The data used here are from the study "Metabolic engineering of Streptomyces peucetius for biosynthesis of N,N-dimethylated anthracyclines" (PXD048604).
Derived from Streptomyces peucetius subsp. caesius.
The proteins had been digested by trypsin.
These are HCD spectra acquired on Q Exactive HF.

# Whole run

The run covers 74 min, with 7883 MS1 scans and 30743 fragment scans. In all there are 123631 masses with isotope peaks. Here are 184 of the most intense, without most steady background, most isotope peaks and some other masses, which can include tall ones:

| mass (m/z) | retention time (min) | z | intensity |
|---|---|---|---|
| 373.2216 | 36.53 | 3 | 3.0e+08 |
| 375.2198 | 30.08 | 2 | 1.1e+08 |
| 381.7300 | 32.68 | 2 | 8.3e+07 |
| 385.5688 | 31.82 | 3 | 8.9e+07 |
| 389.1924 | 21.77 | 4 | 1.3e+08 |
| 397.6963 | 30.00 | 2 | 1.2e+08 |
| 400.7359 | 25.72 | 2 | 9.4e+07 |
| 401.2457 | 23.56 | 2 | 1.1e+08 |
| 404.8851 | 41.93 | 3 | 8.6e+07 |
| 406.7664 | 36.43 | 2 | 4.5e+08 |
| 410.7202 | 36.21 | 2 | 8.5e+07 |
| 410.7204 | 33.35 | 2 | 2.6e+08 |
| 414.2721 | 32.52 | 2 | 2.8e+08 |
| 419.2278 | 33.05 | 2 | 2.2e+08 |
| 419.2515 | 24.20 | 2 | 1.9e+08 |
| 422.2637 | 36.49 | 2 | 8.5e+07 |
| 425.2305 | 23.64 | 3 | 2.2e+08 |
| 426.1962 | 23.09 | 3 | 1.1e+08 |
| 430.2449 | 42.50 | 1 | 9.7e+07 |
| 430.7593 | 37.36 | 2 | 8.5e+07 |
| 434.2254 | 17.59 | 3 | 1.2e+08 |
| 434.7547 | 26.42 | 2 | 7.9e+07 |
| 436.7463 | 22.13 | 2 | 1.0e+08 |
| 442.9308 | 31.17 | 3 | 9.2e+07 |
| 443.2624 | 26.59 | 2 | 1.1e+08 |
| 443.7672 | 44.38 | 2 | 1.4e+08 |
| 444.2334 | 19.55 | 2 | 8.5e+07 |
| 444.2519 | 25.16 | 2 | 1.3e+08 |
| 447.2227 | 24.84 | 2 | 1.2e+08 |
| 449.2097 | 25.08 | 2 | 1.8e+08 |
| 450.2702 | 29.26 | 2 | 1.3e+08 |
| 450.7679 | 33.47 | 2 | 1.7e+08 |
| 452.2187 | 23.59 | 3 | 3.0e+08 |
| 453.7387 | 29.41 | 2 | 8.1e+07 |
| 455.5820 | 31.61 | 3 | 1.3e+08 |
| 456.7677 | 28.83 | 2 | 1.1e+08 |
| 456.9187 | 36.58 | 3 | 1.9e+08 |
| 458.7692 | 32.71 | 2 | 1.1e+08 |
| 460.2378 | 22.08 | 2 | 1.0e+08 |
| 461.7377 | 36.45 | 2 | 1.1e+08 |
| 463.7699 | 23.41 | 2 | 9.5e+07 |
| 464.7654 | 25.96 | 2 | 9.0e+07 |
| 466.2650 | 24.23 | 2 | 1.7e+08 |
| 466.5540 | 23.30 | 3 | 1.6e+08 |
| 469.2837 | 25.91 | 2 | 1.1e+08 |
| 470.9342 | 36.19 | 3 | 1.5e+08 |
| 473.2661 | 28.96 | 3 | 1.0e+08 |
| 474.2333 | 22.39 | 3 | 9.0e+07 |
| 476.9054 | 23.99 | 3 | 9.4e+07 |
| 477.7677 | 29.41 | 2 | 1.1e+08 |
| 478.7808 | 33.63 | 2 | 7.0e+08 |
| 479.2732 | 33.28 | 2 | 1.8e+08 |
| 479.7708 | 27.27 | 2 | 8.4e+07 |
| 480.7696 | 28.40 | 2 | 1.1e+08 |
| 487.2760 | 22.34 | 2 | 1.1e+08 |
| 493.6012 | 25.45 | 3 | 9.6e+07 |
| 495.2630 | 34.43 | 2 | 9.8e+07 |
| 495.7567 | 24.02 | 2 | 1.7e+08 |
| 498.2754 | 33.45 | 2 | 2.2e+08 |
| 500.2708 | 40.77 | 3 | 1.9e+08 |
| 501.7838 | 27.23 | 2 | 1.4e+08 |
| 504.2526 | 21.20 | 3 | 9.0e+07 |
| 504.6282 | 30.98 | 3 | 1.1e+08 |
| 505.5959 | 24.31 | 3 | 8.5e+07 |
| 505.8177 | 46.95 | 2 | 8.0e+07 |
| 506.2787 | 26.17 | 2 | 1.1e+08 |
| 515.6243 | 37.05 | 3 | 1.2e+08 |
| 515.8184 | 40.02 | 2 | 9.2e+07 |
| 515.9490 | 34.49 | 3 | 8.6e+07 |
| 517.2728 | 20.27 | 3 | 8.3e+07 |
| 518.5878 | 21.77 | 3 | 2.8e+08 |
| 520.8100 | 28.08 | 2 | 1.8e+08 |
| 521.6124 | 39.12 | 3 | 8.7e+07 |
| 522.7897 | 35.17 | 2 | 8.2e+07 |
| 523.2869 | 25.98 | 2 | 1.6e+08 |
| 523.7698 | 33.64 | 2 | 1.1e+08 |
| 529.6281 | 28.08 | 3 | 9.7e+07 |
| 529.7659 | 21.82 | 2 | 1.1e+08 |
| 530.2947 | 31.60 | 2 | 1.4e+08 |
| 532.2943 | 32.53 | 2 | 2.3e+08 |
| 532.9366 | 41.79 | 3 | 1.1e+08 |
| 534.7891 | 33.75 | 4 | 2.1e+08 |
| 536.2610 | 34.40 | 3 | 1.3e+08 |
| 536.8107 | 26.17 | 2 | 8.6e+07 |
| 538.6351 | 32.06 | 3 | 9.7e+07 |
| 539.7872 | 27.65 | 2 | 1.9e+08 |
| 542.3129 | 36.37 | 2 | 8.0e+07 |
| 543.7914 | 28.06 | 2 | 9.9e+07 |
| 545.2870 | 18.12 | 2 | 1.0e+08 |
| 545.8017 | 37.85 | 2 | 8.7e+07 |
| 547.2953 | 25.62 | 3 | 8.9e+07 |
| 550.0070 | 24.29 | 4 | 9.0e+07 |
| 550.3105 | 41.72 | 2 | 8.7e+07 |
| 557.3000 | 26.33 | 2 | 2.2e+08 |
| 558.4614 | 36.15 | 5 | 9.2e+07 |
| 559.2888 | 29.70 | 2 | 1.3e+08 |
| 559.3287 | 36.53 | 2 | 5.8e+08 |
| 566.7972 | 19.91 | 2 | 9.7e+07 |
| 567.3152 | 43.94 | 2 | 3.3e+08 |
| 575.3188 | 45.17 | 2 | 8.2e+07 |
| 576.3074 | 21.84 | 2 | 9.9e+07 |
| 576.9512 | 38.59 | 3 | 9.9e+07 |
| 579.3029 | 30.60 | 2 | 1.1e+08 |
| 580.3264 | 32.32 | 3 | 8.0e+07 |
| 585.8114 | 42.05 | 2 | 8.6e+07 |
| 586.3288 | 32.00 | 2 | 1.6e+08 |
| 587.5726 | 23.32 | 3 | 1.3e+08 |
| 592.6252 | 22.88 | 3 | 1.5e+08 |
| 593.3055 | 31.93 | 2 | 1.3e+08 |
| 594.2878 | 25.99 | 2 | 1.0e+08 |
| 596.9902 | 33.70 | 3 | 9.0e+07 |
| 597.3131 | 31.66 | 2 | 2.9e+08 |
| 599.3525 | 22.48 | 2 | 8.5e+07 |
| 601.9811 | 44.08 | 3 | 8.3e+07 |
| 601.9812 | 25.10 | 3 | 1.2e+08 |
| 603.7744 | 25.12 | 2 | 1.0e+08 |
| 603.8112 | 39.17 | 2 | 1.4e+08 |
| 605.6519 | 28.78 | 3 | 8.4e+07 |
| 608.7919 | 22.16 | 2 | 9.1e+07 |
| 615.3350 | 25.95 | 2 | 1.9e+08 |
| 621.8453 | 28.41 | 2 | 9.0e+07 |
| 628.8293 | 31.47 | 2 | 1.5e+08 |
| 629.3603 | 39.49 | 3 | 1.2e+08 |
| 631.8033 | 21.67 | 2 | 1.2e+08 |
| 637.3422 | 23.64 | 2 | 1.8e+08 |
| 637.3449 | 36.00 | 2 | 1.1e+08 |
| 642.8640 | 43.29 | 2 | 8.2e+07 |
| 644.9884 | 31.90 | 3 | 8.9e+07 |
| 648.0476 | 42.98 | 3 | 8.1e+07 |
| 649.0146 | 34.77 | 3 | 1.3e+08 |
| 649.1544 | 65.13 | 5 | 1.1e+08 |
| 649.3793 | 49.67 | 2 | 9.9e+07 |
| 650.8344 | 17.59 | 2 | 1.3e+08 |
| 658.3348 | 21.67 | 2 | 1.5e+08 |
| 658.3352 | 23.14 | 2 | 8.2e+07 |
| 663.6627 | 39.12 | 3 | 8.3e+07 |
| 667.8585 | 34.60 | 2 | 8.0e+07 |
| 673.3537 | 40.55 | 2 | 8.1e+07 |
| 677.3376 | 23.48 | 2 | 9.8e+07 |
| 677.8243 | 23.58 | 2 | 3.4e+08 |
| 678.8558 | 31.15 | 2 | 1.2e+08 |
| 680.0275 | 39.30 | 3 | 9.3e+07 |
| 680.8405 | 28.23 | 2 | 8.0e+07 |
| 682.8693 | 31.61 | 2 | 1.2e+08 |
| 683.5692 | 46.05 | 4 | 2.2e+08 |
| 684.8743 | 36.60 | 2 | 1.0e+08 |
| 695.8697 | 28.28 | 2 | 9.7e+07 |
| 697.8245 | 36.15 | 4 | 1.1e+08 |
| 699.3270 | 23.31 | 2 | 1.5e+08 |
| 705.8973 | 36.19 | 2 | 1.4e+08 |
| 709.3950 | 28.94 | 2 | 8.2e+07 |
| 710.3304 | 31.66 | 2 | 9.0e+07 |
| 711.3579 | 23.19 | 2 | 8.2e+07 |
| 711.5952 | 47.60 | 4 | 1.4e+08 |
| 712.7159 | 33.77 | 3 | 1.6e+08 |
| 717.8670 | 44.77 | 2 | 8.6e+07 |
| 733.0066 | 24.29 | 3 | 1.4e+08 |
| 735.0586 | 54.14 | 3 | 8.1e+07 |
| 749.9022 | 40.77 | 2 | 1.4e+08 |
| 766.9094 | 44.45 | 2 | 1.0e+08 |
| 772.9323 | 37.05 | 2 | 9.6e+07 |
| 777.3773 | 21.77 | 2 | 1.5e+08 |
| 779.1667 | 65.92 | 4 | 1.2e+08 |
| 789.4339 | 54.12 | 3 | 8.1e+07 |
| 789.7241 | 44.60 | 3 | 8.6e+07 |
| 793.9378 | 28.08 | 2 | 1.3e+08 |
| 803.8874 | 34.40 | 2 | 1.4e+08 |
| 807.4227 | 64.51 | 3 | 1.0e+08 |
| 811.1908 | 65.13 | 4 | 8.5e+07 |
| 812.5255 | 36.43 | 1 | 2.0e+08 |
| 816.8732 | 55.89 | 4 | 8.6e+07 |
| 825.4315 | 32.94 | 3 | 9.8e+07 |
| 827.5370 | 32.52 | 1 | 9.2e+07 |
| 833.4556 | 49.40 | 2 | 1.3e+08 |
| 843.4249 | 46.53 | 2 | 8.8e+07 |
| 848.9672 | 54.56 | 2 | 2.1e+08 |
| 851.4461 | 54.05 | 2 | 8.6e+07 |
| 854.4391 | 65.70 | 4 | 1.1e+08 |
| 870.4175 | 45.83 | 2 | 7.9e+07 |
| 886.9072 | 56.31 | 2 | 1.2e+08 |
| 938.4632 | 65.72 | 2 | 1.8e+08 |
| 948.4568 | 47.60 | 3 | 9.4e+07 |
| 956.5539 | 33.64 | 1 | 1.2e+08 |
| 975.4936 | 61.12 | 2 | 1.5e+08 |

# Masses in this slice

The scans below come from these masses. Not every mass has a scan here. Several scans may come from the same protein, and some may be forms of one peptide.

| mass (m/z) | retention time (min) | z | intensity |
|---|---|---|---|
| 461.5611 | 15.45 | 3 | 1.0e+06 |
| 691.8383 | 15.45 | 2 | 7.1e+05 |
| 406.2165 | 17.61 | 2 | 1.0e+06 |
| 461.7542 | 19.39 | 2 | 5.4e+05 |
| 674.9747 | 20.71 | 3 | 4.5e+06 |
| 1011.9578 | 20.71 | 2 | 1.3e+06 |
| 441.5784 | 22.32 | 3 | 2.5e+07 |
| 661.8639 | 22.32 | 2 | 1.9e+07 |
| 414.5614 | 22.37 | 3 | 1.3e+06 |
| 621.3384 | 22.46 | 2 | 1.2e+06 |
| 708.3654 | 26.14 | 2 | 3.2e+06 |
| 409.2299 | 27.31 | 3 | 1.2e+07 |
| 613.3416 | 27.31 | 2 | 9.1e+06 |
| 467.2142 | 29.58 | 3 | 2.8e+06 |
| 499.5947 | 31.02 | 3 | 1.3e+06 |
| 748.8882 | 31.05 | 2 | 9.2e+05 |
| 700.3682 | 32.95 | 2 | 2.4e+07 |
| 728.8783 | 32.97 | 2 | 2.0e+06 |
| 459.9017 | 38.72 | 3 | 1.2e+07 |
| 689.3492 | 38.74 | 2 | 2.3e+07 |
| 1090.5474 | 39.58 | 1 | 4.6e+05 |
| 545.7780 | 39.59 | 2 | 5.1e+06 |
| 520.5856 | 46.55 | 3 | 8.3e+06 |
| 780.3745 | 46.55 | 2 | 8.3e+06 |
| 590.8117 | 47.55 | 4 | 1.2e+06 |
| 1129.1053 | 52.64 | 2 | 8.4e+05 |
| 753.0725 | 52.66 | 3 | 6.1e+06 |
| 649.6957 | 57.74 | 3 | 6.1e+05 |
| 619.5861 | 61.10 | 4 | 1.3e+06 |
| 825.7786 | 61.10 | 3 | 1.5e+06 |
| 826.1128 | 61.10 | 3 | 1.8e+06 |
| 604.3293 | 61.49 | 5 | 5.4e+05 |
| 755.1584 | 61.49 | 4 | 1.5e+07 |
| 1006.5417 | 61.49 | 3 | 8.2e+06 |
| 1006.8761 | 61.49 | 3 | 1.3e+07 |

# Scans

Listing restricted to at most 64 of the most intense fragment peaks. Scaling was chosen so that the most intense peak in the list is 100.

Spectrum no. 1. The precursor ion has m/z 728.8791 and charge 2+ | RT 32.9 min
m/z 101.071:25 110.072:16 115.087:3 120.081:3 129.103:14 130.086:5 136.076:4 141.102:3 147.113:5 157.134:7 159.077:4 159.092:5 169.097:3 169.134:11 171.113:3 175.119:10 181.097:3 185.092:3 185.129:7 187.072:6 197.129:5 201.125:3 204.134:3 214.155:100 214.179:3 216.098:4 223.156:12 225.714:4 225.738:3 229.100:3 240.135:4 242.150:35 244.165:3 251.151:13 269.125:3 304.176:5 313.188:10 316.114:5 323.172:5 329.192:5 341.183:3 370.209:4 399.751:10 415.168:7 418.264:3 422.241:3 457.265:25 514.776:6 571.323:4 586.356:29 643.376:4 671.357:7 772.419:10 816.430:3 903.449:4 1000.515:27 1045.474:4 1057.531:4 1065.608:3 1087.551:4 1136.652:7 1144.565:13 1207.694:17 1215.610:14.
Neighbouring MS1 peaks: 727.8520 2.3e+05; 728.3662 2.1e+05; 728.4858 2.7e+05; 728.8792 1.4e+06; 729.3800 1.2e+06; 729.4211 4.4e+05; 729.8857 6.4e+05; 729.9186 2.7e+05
What each peak is:
ion	m/z
y1	147.113
y4	418.264
y6	586.356
y8	772.419
y9	903.449
y10	1000.515
y11	1087.551
y12	1144.565
y13	1215.610
b2	242.150
b3	313.188
b4	370.209
y1-H2O	129.103
y1-NH3	130.086
a1	101.071
a2	214.155
int(PA-CO)	141.102
int(IA-CO)	157.134
int(GE-CO)	159.077
int(PA)	169.097
int(SP)	185.092
int(IA)	185.129
int(GE)	187.072
int(TV)	201.125
int(AGS)	216.098
int(PM)	229.100
int(PAA)	240.135
int(PAAT)	341.183
int(PMGE)	415.168
Candidates, best first:
1) (+57.02)-AIAGSPMGEPAATVK (0.70)

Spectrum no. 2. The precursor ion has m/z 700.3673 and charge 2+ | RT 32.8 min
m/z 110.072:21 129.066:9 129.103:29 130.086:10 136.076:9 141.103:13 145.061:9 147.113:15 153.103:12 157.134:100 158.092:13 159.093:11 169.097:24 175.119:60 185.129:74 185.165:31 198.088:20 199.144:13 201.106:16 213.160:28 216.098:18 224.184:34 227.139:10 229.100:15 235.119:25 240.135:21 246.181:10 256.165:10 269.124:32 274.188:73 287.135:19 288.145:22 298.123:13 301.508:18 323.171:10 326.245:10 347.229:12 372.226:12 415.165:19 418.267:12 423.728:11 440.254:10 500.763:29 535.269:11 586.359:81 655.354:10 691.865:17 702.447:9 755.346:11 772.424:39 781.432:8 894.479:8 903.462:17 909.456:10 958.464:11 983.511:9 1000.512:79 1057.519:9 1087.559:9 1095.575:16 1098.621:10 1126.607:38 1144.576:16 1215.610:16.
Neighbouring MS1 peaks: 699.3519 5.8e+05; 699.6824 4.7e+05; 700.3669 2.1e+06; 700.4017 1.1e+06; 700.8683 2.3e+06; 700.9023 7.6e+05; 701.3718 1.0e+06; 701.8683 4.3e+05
What each peak is:
ion	m/z
y1	147.113
y2	246.181
y3	347.229
y4	418.267
y6	586.359
y8	772.424
y9	903.462
y10	1000.512
y10++	500.763
y11	1087.559
y12	1144.576
y13	1215.610
b2	185.129
b3	256.165
y1-H2O	129.103
y1-NH3	130.086
y11-H2O++	535.269
a2	157.134
precursor-NH3++	691.865
int(AGS-H2O)	198.088
int(AGS)	216.098
int(PAA)	240.135
int(PMGE)	415.165
int(PAATV)	440.254
Candidates, best first:
1) AIAGSPMGEPAATVK (0.99)

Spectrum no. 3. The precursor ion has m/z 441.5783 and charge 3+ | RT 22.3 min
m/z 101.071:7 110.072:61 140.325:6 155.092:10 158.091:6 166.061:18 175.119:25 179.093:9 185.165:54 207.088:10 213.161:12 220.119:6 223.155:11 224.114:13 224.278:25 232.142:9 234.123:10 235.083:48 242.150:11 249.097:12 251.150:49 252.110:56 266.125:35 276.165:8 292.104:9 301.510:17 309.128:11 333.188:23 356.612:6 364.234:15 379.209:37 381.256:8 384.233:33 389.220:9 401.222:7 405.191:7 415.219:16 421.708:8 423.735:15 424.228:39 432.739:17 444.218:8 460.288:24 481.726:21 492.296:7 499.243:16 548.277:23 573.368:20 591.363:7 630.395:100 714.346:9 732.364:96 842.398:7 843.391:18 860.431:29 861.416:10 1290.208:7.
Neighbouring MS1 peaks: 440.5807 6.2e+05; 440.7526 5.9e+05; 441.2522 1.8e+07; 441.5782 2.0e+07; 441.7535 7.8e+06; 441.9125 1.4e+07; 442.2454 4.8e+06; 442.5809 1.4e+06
What each peak is:
ion	m/z
y1	175.119
y2	232.142
y3	333.188
y5	548.277
y7	732.364
y8	860.431
y9++	499.243
b2	213.161
b5	591.363
y1-NH3	158.091
y4-NH3	444.218
y5-NH3++	266.125
y7-H2O	714.346
y8-H2O	842.398
y8-NH3	843.391
y8-H2O++	421.708
a2	185.165
int(LIH)	364.234
int(IHQ)	379.209
int(LIHQ)	492.296
imm. Q	101.071
imm. H	110.072
Candidates, best first:
1) VLIHQPSSQTGR (0.99)

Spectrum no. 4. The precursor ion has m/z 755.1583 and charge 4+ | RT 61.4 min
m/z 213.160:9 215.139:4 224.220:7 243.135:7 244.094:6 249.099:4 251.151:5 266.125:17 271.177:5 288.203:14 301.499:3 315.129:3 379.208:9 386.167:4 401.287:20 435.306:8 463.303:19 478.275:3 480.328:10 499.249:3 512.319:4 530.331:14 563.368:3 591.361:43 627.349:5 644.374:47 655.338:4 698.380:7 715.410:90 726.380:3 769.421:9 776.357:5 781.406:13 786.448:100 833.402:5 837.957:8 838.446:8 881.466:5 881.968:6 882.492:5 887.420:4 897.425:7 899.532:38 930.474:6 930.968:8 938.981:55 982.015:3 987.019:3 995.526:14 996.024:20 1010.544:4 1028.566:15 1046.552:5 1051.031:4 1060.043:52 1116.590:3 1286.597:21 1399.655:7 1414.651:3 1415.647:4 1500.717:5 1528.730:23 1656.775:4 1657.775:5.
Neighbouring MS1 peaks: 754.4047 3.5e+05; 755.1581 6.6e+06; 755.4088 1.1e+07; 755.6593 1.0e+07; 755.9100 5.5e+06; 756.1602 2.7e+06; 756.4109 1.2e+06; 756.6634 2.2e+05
What each peak is:
ion	m/z
y2	288.203
y3	401.287
y4	530.331
y5	644.374
y6	715.410
y7	786.448
y8	899.532
y9	1028.566
b2	213.160
b4	463.303
b5	591.361
b14++	781.406
b15++	837.957
b16++	881.466
b17++	938.981
b18++	995.526
b19++	1060.043
b20++	1116.590
y2-NH3	271.177
y4-H2O	512.319
y5-NH3	627.349
y6-NH3	698.380
y7-NH3	769.421
b17-NH3++	930.474
b19-H2O++	1051.031
a4	435.306
a5	563.368
int(LE-CO)	215.139
int(LE)	243.135
int(NE)	244.094
int(IH)	251.151
int(HQ)	266.125
int(ANE)	315.129
int(IHQ)	379.208
int(AANE)	386.167
b16++ isotope	881.968
b17-NH3++ isotope	930.968
b18++ isotope	996.024
Candidates, best first:
1) VLIHQPSSQTGREQLSDLEIAANEILR (0.99)

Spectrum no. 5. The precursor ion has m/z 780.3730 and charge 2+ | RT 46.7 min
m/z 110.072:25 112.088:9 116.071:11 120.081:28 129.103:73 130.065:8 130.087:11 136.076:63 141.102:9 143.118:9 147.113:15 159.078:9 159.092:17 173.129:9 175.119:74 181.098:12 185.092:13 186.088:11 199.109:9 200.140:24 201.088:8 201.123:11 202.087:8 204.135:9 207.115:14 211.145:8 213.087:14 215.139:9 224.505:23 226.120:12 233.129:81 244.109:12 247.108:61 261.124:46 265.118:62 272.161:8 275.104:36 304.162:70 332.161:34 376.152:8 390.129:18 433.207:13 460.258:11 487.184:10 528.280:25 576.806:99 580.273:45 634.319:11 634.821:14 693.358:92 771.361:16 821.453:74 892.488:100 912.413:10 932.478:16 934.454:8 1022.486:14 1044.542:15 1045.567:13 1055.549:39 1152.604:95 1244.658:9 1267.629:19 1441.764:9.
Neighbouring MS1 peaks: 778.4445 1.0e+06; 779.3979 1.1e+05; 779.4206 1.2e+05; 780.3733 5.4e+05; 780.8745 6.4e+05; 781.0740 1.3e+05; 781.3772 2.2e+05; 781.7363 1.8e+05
What each peak is:
ion	m/z
y1	175.119
y2	304.162
y3	433.207
y4	580.273
y5	693.358
y6	821.453
y7	892.488
y8	1055.549
y8++	528.280
y9	1152.604
y9++	576.806
y10	1267.629
y10++	634.319
b2-H2O	275.104
b3-H2O	390.129
b4-H2O	487.184
a2	265.118
precursor-H2O++	771.361
int(DP-CO)	185.092
int(AK)	200.140
int(DP)	213.087
int(PY-CO)	233.129
int(PY)	261.124
int(PYA)	332.161
int(YDP)	376.152
int(PYAK)	460.258
imm. R-NH3	112.088
imm. F	120.081
imm. Y	136.076
y10++ isotope	634.821
Candidates, best first:
1) EYDPYAKLFEER (0.99)

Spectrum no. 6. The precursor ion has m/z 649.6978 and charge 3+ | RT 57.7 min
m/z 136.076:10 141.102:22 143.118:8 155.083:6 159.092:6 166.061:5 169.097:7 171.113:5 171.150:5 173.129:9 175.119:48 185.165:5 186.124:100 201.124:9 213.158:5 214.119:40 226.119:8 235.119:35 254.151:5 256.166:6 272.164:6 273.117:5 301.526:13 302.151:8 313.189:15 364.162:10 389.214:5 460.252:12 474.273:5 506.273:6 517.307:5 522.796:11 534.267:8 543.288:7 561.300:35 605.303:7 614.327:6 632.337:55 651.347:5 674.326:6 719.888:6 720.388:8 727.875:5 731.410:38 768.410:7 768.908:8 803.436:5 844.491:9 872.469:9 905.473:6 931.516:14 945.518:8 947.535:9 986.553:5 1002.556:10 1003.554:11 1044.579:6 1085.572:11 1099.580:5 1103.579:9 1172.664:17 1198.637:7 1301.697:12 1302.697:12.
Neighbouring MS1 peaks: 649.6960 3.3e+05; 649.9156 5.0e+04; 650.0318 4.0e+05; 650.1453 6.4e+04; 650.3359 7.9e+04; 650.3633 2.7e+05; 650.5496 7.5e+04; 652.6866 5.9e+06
What each peak is:
ion	m/z
y1	175.119
y3	389.214
y4	460.252
y5	561.300
y6	632.337
y7	731.410
y8	844.491
y9	931.516
y10	1002.556
y12	1172.664
y13	1301.697
y13++	651.347
y14++	719.888
y15++	768.410
b2	214.119
b3	313.189
b9	945.518
b11	1103.579
y2-NH3	273.117
y5-H2O	543.288
y6-H2O	614.327
b11-H2O	1085.572
a2	186.124
int(GI-CO)	143.118
int(GI)	171.113
int(SL-CO)	173.129
int(LV-CO)	185.165
int(SL)	201.124
int(LV)	213.158
int(PH)	235.119
int(PHE)	364.162
int(PHEGI)	534.267
int(PHEGIA)	605.303
y14++ isotope	720.388
y15++ isotope	768.908
y10 isotope	1003.554
y13 isotope	1302.697
Candidates, best first:
1) (+57.02)-GVVVPHEGIASLVATAVDR (0.70)

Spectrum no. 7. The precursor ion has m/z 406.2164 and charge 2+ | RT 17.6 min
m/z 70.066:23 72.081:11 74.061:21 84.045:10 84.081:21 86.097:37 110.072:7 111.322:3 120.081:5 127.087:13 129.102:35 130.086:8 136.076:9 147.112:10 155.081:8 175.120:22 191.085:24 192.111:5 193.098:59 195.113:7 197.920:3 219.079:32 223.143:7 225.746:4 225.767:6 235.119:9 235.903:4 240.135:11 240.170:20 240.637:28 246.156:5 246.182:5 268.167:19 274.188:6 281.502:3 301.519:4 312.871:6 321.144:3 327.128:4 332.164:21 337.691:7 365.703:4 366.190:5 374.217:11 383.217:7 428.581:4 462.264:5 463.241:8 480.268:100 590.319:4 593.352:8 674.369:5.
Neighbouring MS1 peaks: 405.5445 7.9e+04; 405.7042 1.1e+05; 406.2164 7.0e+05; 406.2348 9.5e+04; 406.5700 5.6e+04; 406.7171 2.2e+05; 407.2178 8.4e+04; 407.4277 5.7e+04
What each peak is:
ion	m/z
y1	175.120
y2	246.156
y3	383.217
y4	480.268
y4++	240.637
y5	593.352
b2	219.079
b3	332.164
y3-NH3	366.190
y4-NH3	463.241
b2-CH4SO	155.081
b3-CH4SO	268.167
a2	191.085
precursor-CH4SO++	374.217
int(PH)	235.119
imm. P	70.066
imm. L/I	86.097
imm. H	110.072
Candidates, best first:
1) M(+15.99)ALPHAR (0.99)

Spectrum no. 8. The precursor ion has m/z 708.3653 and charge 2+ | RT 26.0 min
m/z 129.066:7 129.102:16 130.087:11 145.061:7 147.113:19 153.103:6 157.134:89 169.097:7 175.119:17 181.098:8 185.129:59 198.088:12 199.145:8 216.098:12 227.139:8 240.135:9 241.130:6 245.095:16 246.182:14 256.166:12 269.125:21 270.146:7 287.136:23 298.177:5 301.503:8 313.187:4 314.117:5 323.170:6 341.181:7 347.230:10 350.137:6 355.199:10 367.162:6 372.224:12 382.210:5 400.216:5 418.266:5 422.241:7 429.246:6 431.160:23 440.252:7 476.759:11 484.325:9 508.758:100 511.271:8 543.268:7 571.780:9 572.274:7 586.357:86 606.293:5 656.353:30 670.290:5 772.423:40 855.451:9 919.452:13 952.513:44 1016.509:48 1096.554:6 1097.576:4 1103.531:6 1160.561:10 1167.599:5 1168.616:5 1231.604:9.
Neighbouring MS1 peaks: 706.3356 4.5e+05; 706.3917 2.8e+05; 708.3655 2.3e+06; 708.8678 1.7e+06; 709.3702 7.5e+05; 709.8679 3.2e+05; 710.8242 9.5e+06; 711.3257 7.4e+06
Compared with scan 2, the neutral mass is about 16.00 Da heavier. The peaks in common include that scan's b2, b3, y1, y2, y3, y4, y6 and y8. Shifted by that mass, divided by the ion's charge: that scan's y9 to 919.452, y10 to 1016.509, y10++ to 508.758, y11 to 1103.531, y12 to 1160.561.
What each peak is:
ion	m/z
y1	147.113
y2	246.182
y3	347.230
y4	418.266
y6	586.357
y8	772.423
y9	919.452
y10	1016.509
y10++	508.758
y11	1103.531
y12	1160.561
y13	1231.604
b2	185.129
b3	256.166
b4	313.187
b5	400.216
y1-H2O	129.102
y1-NH3	130.087
y10-CH4SO	952.513
y10-CH4SO++	476.759
y11-H2O++	543.268
y12-H2O++	571.780
y12-NH3++	572.274
y13-CH4SO	1167.599
b5-H2O	382.210
a2	157.134
a5	372.224
int(AG)	129.066
int(GS)	145.061
int(PA)	169.097
int(AGS-H2O)	198.088
int(AGS)	216.098
int(PAA)	240.135
int(PM(+15.99))	245.095
int(PAAT)	341.181
int(PM(+15.99)GE)	431.160
int(PAATV)	440.252
Candidates, best first:
1) AIAGSPM(+15.99)GEPAATVK (0.99)

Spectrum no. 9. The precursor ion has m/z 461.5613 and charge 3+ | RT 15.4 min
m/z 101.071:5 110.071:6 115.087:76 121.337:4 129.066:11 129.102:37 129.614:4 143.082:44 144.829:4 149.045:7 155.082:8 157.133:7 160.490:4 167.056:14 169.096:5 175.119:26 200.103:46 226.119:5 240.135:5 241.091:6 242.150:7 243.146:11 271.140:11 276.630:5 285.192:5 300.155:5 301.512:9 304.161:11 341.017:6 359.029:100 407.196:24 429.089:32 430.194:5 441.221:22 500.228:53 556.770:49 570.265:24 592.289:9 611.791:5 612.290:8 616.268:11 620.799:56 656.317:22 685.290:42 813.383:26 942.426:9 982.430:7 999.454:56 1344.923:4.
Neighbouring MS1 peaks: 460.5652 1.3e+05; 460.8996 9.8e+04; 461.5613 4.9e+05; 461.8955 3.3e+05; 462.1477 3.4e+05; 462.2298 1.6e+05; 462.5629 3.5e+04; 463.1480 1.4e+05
What each peak is:
ion	m/z
y1	175.119
y2	304.161
y3	441.221
y4	570.265
y5	685.290
y6	813.383
y6++	407.196
y7	942.426
y8	999.454
y8++	500.228
y9++	556.770
y10++	592.289
y11++	620.799
y12++	656.317
b2	143.082
b3	200.103
b4	271.140
y4-H2O++	276.630
y8-NH3	982.430
y11-H2O++	611.791
y11-NH3++	612.290
a2	115.087
a4	243.146
int(AG-CO)	101.071
int(AG)	129.066
int(GAI)	242.150
int(IGE)	300.155
int(GEKD)	430.194
imm. H	110.071
Candidates, best first:
1) AAGAIGEKDEHER (0.99)

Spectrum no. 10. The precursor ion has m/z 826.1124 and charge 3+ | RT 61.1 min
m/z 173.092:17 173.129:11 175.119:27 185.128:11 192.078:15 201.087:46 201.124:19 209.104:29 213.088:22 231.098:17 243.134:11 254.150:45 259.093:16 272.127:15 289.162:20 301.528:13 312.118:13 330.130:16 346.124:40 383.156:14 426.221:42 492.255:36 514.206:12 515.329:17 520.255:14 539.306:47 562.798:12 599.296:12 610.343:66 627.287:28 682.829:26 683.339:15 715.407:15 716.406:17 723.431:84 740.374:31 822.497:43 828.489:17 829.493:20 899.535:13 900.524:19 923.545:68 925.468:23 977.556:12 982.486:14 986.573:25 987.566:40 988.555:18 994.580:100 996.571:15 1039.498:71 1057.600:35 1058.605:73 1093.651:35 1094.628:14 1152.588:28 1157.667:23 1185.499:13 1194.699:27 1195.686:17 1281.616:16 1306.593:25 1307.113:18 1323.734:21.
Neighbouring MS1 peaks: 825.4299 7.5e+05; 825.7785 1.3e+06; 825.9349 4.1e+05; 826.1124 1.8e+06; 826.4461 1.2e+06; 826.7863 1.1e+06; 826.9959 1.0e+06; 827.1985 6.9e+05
What each peak is:
ion	m/z
y1	175.119
y2	289.162
y3	426.221
y4	539.306
y5	610.343
y6	723.431
y7	822.497
y8	923.545
y9	994.580
y10	1093.651
y11	1194.699
y12	1323.734
b5	514.206
b6	627.287
b7	740.374
b10	925.468
b11	982.486
b12	1039.498
b12++	520.255
b13	1152.588
b14	1281.616
y9-NH3	977.556
b15-H2O++	682.829
a6	599.296
int(AT)	173.092
int(TV-CO)	173.129
int(LA)	185.128
int(TV)	201.124
int(ET-H2O)	213.088
int(ET)	231.098
int(IE)	243.134
Candidates, best first:
1) SMTGHLLGGAGGIETVATVLALHNR via the M+1 peak (0.99)

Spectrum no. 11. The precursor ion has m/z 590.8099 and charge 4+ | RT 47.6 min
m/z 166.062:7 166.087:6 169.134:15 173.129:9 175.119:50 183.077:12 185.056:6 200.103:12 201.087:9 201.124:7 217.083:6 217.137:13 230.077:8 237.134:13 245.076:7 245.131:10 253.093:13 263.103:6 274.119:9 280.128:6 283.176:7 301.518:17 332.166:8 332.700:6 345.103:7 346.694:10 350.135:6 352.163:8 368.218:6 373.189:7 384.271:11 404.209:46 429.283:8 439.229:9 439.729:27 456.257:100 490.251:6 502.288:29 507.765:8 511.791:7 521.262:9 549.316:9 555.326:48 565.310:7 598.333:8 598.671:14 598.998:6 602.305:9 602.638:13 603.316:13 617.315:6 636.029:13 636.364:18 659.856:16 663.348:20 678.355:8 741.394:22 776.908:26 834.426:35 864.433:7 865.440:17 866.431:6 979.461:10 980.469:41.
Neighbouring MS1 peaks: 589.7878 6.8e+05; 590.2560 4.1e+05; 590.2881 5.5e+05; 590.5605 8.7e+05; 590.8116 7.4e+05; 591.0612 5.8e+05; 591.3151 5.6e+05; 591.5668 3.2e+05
What each peak is:
ion	m/z
y1	175.119
y5	663.348
y8++	502.288
y10++	603.316
y11++	659.856
y12++	741.394
y13++	776.908
y14++	834.426
y15+++	602.305
b4	456.257
b5	555.326
b6++	346.694
b7++	404.209
b8++	439.729
b9++	521.262
b4-NH3	439.229
int(LS-CO)	173.129
int(LS)	201.124
int(VH)	237.134
int(HD)	253.093
int(DAY)	350.135
int(DVH)	352.163
y15+++ isotope	602.638
Candidates, best first:
1) RAIDVHDAYLSDLARPIYDR via the M+1 peak (0.99)

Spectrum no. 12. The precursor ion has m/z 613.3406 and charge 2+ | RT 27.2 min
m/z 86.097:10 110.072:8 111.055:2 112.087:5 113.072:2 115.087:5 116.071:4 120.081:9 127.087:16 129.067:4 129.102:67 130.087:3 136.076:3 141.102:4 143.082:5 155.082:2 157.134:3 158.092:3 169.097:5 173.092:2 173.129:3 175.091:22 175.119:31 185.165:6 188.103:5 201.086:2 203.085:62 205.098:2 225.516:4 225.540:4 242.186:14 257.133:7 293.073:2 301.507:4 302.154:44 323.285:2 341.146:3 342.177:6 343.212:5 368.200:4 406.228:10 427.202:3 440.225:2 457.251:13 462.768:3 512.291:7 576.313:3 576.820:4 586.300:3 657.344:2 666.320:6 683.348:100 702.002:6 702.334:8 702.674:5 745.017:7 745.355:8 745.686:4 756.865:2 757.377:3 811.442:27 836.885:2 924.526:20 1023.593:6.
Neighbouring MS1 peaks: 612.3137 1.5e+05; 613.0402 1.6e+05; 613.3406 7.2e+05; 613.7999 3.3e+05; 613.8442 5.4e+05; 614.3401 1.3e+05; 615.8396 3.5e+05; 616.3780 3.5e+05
What each peak is:
ion	m/z
y1	175.119
y3	343.212
y4	457.251
y5	586.300
y6	683.348
y6++	342.177
y7	811.442
y7++	406.228
y8	924.526
y8++	462.768
y9	1023.593
b2	203.085
b3	302.154
y1-NH3	158.092
y4-NH3	440.225
y6-NH3	666.320
a2	175.091
int(PA-CO)	141.102
int(PA)	169.097
int(LK)	242.186
int(PEN)	341.146
imm. L/I	86.097
imm. R-NH3	112.087
Candidates, best first:
1) AMVLKPENPAR (0.99)

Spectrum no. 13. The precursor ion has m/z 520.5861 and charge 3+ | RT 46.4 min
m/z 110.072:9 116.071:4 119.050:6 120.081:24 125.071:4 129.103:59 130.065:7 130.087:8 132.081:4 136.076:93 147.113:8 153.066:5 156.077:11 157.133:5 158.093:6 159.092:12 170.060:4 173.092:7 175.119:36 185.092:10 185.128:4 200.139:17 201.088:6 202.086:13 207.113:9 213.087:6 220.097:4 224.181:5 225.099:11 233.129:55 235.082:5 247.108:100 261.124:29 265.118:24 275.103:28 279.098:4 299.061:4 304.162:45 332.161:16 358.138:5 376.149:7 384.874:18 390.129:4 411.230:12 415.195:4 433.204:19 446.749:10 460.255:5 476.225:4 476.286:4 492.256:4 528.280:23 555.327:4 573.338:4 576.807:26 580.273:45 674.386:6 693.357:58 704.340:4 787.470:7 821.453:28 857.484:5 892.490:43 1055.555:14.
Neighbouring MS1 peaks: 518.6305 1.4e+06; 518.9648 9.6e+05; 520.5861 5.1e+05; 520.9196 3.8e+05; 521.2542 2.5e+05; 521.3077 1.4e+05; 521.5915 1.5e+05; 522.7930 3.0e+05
Same neutral mass as scan 5, at another charge and at about the same time. The peaks in common include that scan's y3, y4, y5, y6, y7, y8, y8++ and y9++.
What each peak is:
ion	m/z
y1	175.119
y2	304.162
y3	433.204
y4	580.273
y5	693.357
y6	821.453
y6++	411.230
y7	892.490
y7++	446.749
y8	1055.555
y8++	528.280
y9++	576.807
y9+++	384.874
y1-NH3	158.093
y3-H2O	415.195
b2-H2O	275.103
b3-H2O	390.129
a2	265.118
int(DP-CO)	185.092
int(AK)	200.139
int(DP)	213.087
int(PY-CO)	233.129
int(PY)	261.124
int(YD)	279.098
int(PYA)	332.161
int(YDP)	376.149
int(PYAK)	460.255
int(YAKL)	476.286
int(PYAKL)	573.338
imm. F	120.081
imm. Y	136.076
Candidates, best first:
1) EYDPYAKLFEER (0.99)

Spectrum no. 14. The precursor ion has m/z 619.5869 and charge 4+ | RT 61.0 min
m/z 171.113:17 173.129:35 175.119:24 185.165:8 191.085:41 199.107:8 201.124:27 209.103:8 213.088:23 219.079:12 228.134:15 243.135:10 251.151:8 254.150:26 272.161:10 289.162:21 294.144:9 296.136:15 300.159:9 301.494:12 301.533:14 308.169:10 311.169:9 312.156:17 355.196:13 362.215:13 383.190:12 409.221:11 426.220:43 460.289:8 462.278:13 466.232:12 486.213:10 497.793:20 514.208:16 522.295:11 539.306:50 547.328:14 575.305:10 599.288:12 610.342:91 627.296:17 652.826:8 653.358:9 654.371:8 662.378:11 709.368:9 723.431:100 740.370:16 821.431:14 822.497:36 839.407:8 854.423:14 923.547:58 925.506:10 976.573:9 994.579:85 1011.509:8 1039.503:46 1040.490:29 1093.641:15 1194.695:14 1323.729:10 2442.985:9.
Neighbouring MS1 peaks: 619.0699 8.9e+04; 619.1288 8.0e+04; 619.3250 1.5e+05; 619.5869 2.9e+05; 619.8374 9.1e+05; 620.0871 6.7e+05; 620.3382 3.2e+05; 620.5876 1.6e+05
What each peak is:
ion	m/z
y1	175.119
y2	289.162
y3	426.220
y4	539.306
y5	610.342
y6	723.431
y6++	362.215
y7	822.497
y8	923.547
y8++	462.278
y9	994.579
y9++	497.793
y10	1093.641
y10++	547.328
y11	1194.695
y12	1323.729
y12++	662.378
b2	219.079
b5	514.208
b6	627.296
b7	740.370
b9	854.423
b12	1039.503
y9-H2O	976.573
y12-H2O++	653.358
a2	191.085
a5	486.213
a12	1011.509
int(LG)	171.113
int(TV-CO)	173.129
int(TV)	201.124
int(LGG)	228.134
int(IE)	243.135
int(HL)	251.151
int(TVA-H2O)	254.150
int(TVA)	272.161
int(TGH)	296.136
int(GHL)	308.169
int(TGHL)	409.221
Candidates, best first:
1) SMTGHLLGGAGGIETVATVLALHNR (0.99)

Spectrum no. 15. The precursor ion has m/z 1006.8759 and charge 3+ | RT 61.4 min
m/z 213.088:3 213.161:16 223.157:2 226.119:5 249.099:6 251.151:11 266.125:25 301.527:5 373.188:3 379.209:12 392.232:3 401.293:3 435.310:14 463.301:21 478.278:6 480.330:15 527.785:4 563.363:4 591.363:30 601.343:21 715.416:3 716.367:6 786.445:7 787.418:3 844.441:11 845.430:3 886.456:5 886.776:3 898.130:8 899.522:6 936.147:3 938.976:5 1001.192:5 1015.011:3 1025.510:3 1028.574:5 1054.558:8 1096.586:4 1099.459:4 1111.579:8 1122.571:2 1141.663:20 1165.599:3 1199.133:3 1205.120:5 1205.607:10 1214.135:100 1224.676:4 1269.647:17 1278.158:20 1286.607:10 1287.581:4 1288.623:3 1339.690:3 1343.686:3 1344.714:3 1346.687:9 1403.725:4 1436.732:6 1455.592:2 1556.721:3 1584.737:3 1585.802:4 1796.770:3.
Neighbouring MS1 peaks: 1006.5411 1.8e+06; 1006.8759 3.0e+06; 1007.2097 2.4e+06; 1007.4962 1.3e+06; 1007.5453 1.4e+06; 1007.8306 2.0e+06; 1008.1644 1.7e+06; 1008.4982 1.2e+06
What each peak is:
ion	m/z
y3	401.293
y6	715.416
y7	786.445
y8	899.522
y9	1028.574
y10	1141.663
y21++	1165.599
y22++	1214.135
y23++	1278.158
y24++	1346.687
y24+++	898.130
b2	213.161
b4	463.301
b5	591.363
b17++	938.976
y22-H2O++	1205.120
y22-NH3++	1205.607
y23-NH3++	1269.647
a4	435.310
a5	563.363
int(IH-CO)	223.157
int(QP)	226.119
int(IH)	251.151
int(HQ)	266.125
int(IHQ)	379.209
Candidates, best first:
1) VLIHQPSSQTGREQLSDLEIAANEILR via the M+1 peak (0.90)

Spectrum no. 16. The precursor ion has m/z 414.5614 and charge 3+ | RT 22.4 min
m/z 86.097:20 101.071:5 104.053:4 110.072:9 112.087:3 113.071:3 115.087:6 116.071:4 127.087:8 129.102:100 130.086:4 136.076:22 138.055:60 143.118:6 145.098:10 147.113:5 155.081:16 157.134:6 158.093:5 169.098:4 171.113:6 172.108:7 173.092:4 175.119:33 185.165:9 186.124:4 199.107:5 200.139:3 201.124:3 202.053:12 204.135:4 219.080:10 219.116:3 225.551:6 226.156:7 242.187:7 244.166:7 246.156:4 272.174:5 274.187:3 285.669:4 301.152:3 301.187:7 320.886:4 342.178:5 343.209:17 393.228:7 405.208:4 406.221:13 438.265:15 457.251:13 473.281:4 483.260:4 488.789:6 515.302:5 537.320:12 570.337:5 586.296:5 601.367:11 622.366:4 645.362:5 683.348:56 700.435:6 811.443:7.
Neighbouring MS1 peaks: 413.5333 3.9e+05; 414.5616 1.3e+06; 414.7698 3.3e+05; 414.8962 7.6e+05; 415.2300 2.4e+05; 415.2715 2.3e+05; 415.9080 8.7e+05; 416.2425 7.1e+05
Compared with scan 12, this peptide measures about 16.00 Da heavier. Recurring here: scan 12's y1, y3, y4, y5, y6, y6++, y7 and y7++. Shifted by that mass: that scan's b2 to 219.080.
What each peak is:
ion	m/z
y1	175.119
y2	246.156
y3	343.209
y3++	172.108
y4	457.251
y5	586.296
y6	683.348
y6++	342.178
y7	811.443
y7++	406.221
b2	219.080
y1-NH3	158.093
b2-CH4SO	155.081
precursor-CH4SO+++	393.228
imm. L/I	86.097
imm. M	104.053
imm. R-NH3	112.087
Candidates, best first:
1) AM(+15.99)VLKPENPAR (0.99)

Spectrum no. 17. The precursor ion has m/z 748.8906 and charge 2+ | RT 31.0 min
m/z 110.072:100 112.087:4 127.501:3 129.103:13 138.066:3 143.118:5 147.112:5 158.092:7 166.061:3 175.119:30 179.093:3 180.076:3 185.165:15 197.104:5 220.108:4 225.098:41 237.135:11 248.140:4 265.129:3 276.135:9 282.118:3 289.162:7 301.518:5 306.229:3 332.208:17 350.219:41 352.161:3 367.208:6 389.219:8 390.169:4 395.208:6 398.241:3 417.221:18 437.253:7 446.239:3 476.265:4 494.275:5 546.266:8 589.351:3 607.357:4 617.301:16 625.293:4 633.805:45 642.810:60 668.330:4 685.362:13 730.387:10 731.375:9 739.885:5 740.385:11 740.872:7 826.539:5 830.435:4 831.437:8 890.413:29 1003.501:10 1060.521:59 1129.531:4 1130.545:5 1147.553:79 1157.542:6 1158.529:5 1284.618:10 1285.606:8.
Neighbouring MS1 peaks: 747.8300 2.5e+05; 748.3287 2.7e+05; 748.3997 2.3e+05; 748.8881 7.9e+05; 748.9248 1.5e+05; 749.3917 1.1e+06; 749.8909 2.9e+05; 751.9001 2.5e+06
What each peak is:
ion	m/z
y1	175.119
y3	289.162
y4	417.221
y5	546.266
y6	617.301
y7	730.387
y8	890.413
y9	1003.501
y10	1060.521
y11	1147.553
y12	1284.618
y12++	642.810
b3	350.219
b4	437.253
b5	494.275
b6	607.357
y1-NH3	158.092
y12-H2O++	633.805
b3-H2O	332.208
b6-H2O	589.351
a2	185.165
precursor-H2O++	739.885
int(HS-CO)	197.104
int(HS)	225.098
int(VH)	237.135
int(HSG)	282.118
imm. H	110.072
imm. R-NH3	112.087
Candidates, best first:
1) LVHSGLC(+57.02)LAEQGGR (0.99)

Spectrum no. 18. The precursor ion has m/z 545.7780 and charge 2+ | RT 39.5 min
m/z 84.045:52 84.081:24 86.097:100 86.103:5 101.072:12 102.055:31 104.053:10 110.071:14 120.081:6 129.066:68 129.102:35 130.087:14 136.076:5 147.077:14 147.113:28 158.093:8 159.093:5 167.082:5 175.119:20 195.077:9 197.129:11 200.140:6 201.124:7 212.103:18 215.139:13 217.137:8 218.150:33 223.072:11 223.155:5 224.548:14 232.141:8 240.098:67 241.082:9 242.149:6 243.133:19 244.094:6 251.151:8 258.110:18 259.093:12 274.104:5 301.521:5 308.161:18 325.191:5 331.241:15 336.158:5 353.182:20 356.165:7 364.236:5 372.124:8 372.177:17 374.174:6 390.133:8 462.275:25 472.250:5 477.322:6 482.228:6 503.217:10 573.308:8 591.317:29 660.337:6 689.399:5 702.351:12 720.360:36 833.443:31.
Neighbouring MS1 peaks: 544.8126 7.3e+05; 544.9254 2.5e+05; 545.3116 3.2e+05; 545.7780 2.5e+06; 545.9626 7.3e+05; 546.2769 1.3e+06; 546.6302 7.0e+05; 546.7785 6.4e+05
What each peak is:
ion	m/z
y1	147.113
y2	218.150
y4	462.275
y5	591.317
y6	720.360
y7	833.443
b2	258.110
y1-H2O	129.102
y1-NH3	130.087
y2-H2O	200.140
y2-NH3	201.124
y5-H2O	573.308
y6-H2O	702.351
y8-H2O++	472.250
b2-H2O	240.098
b2-NH3	241.082
b3-H2O	353.182
b4-H2O	482.228
a1	102.055
int(LE-CO)	215.139
int(QL)	242.149
int(LE)	243.133
int(EE)	259.093
int(EML-H2O)	356.165
int(EEM-H2O)	372.124
int(LEE)	372.177
int(EML)	374.174
int(EEM)	390.133
int(LEEM)	503.217
imm. E-H2O	84.045
imm. K-NH3	84.081
imm. L/I	86.097
imm. Q	101.072
imm. M	104.053
Candidates, best first:
1) EQLEEMLAK (0.99)

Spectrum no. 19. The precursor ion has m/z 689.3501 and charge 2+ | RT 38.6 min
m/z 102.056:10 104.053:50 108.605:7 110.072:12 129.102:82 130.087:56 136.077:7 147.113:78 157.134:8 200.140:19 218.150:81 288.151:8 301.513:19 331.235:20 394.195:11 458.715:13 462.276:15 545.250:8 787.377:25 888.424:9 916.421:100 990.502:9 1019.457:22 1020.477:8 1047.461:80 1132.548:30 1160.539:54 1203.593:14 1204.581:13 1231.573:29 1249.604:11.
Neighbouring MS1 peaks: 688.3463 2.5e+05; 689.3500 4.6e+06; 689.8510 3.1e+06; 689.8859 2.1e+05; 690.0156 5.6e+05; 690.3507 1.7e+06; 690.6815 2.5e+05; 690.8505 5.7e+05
Against scan 18, this peptide measures about 287.14 Da heavier. Recurring here: scan 18's y1, y2 and y4. Moved by the same mass: scan 18's b2 to 545.250 (b4 here).
What each peak is:
ion	m/z
y1	147.113
y2	218.150
y3	331.235
y4	462.276
b2	288.151
b4	545.250
b6	787.377
b6++	394.195
b7	916.421
b7++	458.715
b8	1047.461
b9	1160.539
b10	1231.573
y1-H2O	129.102
y1-NH3	130.087
y2-H2O	200.140
a7	888.424
a9	1132.548
a10	1203.593
imm. E	102.056
imm. M	104.053
Candidates, best first:
1) MREQLEEMLAK (0.99)

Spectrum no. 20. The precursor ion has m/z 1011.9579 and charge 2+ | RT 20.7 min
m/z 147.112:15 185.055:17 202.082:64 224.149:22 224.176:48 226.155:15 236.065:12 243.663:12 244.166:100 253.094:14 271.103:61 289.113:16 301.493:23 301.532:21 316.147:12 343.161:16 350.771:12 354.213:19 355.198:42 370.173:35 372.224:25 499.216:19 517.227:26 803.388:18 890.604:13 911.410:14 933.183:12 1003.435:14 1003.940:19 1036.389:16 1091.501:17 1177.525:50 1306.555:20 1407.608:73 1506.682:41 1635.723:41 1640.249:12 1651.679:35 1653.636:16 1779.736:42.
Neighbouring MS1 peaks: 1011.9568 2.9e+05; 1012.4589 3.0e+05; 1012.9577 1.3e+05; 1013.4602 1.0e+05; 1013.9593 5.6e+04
What each peak is:
ion	m/z
y1	147.112
y2	244.166
y3	372.224
y6	803.388
y10	1177.525
y11	1306.555
y12	1407.608
y13	1506.682
y14	1635.723
y16++	911.410
b2	202.082
b3	289.113
b5	517.227
b11	1091.501
b15	1651.679
b16	1779.736
y2-H2O	226.155
y3-H2O	354.213
y3-NH3	355.198
b2-NH3	185.055
b3-H2O	271.103
b4-H2O	370.173
b5-H2O	499.216
precursor-NH3++	1003.435
precursor-NH3++ isotope	1003.940
Candidates, best first:
1) NSSVEVTESGTERC(+57.02)DQPK (0.99)

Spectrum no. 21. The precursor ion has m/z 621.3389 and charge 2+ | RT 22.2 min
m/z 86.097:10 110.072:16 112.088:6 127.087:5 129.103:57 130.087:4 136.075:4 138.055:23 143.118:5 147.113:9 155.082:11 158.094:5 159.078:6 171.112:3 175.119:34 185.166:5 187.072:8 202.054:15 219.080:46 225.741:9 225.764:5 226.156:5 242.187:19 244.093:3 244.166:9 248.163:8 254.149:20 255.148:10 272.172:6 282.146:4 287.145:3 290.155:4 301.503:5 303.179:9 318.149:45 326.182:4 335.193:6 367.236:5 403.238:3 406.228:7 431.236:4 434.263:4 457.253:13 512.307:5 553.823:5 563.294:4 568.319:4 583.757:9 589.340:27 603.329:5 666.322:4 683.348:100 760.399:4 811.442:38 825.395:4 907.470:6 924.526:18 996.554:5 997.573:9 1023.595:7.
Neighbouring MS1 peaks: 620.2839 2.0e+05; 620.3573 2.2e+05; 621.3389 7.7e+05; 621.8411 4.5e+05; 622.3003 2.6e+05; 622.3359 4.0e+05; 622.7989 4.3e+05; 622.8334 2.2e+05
Same neutral mass as scan 16, at another charge and at about the same time. Recurring here: scan 16's b2, y1, y4, y6, y7 and y7++.
What each peak is:
ion	m/z
y1	175.119
y4	457.253
y6	683.348
y7	811.442
y7++	406.228
y8	924.526
y9	1023.595
y9++	512.307
b2	219.080
b3	318.149
b4	431.236
y1-NH3	158.094
y3-NH3	326.182
y6-NH3	666.322
b2-CH4SO	155.082
b3-CH4SO	254.149
b4-CH4SO	367.236
a3	290.155
a4	403.238
precursor-CH4SO++	589.340
int(KP)	226.156
int(LK)	242.187
int(EN)	244.093
imm. L/I	86.097
imm. R-NH3	112.088
Candidates, best first:
1) AM(+15.99)VLKPENPAR (0.98)

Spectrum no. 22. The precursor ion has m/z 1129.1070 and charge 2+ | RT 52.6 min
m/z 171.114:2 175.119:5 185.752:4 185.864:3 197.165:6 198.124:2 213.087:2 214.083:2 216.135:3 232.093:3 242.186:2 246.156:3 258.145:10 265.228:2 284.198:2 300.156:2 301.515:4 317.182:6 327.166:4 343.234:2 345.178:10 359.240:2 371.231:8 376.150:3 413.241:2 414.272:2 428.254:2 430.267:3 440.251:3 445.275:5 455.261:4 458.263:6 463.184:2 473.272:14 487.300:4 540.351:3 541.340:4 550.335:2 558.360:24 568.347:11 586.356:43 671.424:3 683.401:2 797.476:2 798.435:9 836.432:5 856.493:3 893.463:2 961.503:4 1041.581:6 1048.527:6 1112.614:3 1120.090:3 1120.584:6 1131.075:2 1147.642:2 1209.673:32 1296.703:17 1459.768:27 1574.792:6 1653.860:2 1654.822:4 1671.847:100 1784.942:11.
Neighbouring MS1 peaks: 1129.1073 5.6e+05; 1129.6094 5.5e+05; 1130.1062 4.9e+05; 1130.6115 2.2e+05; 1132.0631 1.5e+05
What each peak is:
ion	m/z
y1	175.119
y2	246.156
y3	359.240
y4	487.300
y6	671.424
y8	856.493
y10	1041.581
y11	1112.614
y12	1209.673
y13	1296.703
y14	1459.768
y15	1574.792
y16	1671.847
y16++	836.432
y17	1784.942
b2	216.135
b5	473.272
b6	586.356
b8	798.435
b9	961.503
b10	1048.527
y16-NH3	1654.822
b2-H2O	198.124
b5-H2O	455.261
b6-H2O	568.347
a5	445.275
a6	558.360
precursor-H2O++	1120.090
precursor-NH3++	1120.584
int(GL)	171.114
int(PD)	213.087
int(SSG-H2O)	214.083
int(SSG)	232.093
int(SGL)	258.145
int(GLL)	284.198
int(SSGL)	345.178
int(SGLL)	371.231
int(PDY)	376.150
int(PDYS)	463.184
Candidates, best first:
1) KSSGLLPDYSPAGQNALAQLAR (0.99)

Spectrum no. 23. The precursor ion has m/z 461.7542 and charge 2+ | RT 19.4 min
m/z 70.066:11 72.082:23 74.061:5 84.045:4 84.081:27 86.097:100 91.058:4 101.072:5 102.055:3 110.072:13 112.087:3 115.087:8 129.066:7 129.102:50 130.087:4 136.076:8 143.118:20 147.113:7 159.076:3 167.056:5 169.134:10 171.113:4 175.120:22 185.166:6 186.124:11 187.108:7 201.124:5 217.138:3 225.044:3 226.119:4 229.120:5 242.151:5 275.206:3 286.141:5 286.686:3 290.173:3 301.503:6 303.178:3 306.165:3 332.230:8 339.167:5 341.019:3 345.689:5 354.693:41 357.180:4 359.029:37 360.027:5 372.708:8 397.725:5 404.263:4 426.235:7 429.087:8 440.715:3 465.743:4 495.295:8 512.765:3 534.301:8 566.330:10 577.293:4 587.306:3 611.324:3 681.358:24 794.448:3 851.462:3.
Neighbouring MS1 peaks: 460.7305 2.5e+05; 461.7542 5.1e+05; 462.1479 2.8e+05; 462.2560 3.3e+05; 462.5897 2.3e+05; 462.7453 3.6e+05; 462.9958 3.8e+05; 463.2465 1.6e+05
What each peak is:
ion	m/z
y1	147.113
y2	275.206
y3	332.230
y4	495.295
y5	566.330
y6	681.358
y7	794.448
y7++	397.725
y8	851.462
y8++	426.235
b2	129.066
b3	242.151
b4	357.180
y1-H2O	129.102
y1-NH3	130.087
b4-H2O	339.167
a2	101.072
int(GID)	286.141
imm. K-NH3	84.081
imm. L/I	86.097
imm. Y	136.076
Candidates, best first:
1) AGIDAYGKK (0.99)

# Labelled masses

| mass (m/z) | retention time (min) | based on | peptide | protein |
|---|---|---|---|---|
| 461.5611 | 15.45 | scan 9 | AAGAIGEKDEHER | - |
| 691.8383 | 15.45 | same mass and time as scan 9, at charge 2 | AAGAIGEKDEHER | - |
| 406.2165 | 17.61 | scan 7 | M(+15.99)ALPHAR | clpP |
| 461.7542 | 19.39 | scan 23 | AGIDAYGKK | - |
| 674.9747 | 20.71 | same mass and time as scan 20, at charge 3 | NSSVEVTESGTERC(+57.02)DQPK | - |
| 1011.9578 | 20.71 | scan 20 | NSSVEVTESGTERC(+57.02)DQPK | - |
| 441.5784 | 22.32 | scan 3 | VLIHQPSSQTGR | clpP |
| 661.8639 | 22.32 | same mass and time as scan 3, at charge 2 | VLIHQPSSQTGR | clpP |
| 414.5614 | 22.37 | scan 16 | AM(+15.99)VLKPENPAR | - |
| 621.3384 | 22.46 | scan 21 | AM(+15.99)VLKPENPAR | - |
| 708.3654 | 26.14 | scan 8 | AIAGSPM(+15.99)GEPAATVK | - |
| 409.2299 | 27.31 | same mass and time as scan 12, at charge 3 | AMVLKPENPAR | - |
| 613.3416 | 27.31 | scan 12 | AMVLKPENPAR | - |
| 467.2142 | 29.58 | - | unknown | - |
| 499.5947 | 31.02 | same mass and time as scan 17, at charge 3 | LVHSGLC(+57.02)LAEQGGR | - |
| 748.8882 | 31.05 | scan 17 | LVHSGLC(+57.02)LAEQGGR | - |
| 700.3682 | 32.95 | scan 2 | AIAGSPMGEPAATVK | - |
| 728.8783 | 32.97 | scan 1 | (+57.02)-AIAGSPMGEPAATVK (uncertain) | - |
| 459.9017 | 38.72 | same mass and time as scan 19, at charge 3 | MREQLEEMLAK | clpP |
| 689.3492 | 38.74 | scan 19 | MREQLEEMLAK | clpP |
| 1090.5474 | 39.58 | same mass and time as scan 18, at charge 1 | EQLEEMLAK | clpP |
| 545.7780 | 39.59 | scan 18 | EQLEEMLAK | clpP |
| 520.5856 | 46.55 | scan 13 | EYDPYAKLFEER | clpP |
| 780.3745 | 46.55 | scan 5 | EYDPYAKLFEER | clpP |
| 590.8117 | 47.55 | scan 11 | RAIDVHDAYLSDLARPIYDR via the M+1 peak | - |
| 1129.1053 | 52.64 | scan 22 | KSSGLLPDYSPAGQNALAQLAR | - |
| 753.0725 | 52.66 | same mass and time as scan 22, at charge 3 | KSSGLLPDYSPAGQNALAQLAR | - |
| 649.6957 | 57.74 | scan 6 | (+57.02)-GVVVPHEGIASLVATAVDR (uncertain) | - |
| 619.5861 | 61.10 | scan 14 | SMTGHLLGGAGGIETVATVLALHNR | - |
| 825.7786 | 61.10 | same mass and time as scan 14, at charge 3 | SMTGHLLGGAGGIETVATVLALHNR | - |
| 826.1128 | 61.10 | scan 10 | SMTGHLLGGAGGIETVATVLALHNR via the M+1 peak | - |
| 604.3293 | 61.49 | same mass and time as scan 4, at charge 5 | VLIHQPSSQTGREQLSDLEIAANEILR | clpP |
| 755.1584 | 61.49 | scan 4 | VLIHQPSSQTGREQLSDLEIAANEILR | clpP |
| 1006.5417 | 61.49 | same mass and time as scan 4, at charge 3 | VLIHQPSSQTGREQLSDLEIAANEILR | clpP |
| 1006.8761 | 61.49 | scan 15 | VLIHQPSSQTGREQLSDLEIAANEILR via the M+1 peak | clpP |

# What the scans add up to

- Scans 3, 4, 5, 7, 13, 15, 18 and 19: 6 peptides of ATP-dependent Clp protease proteolytic subunit (clpP, A0ABY6I8N9). These scans cover residues 39-50 and 135-179 of its 224 residues.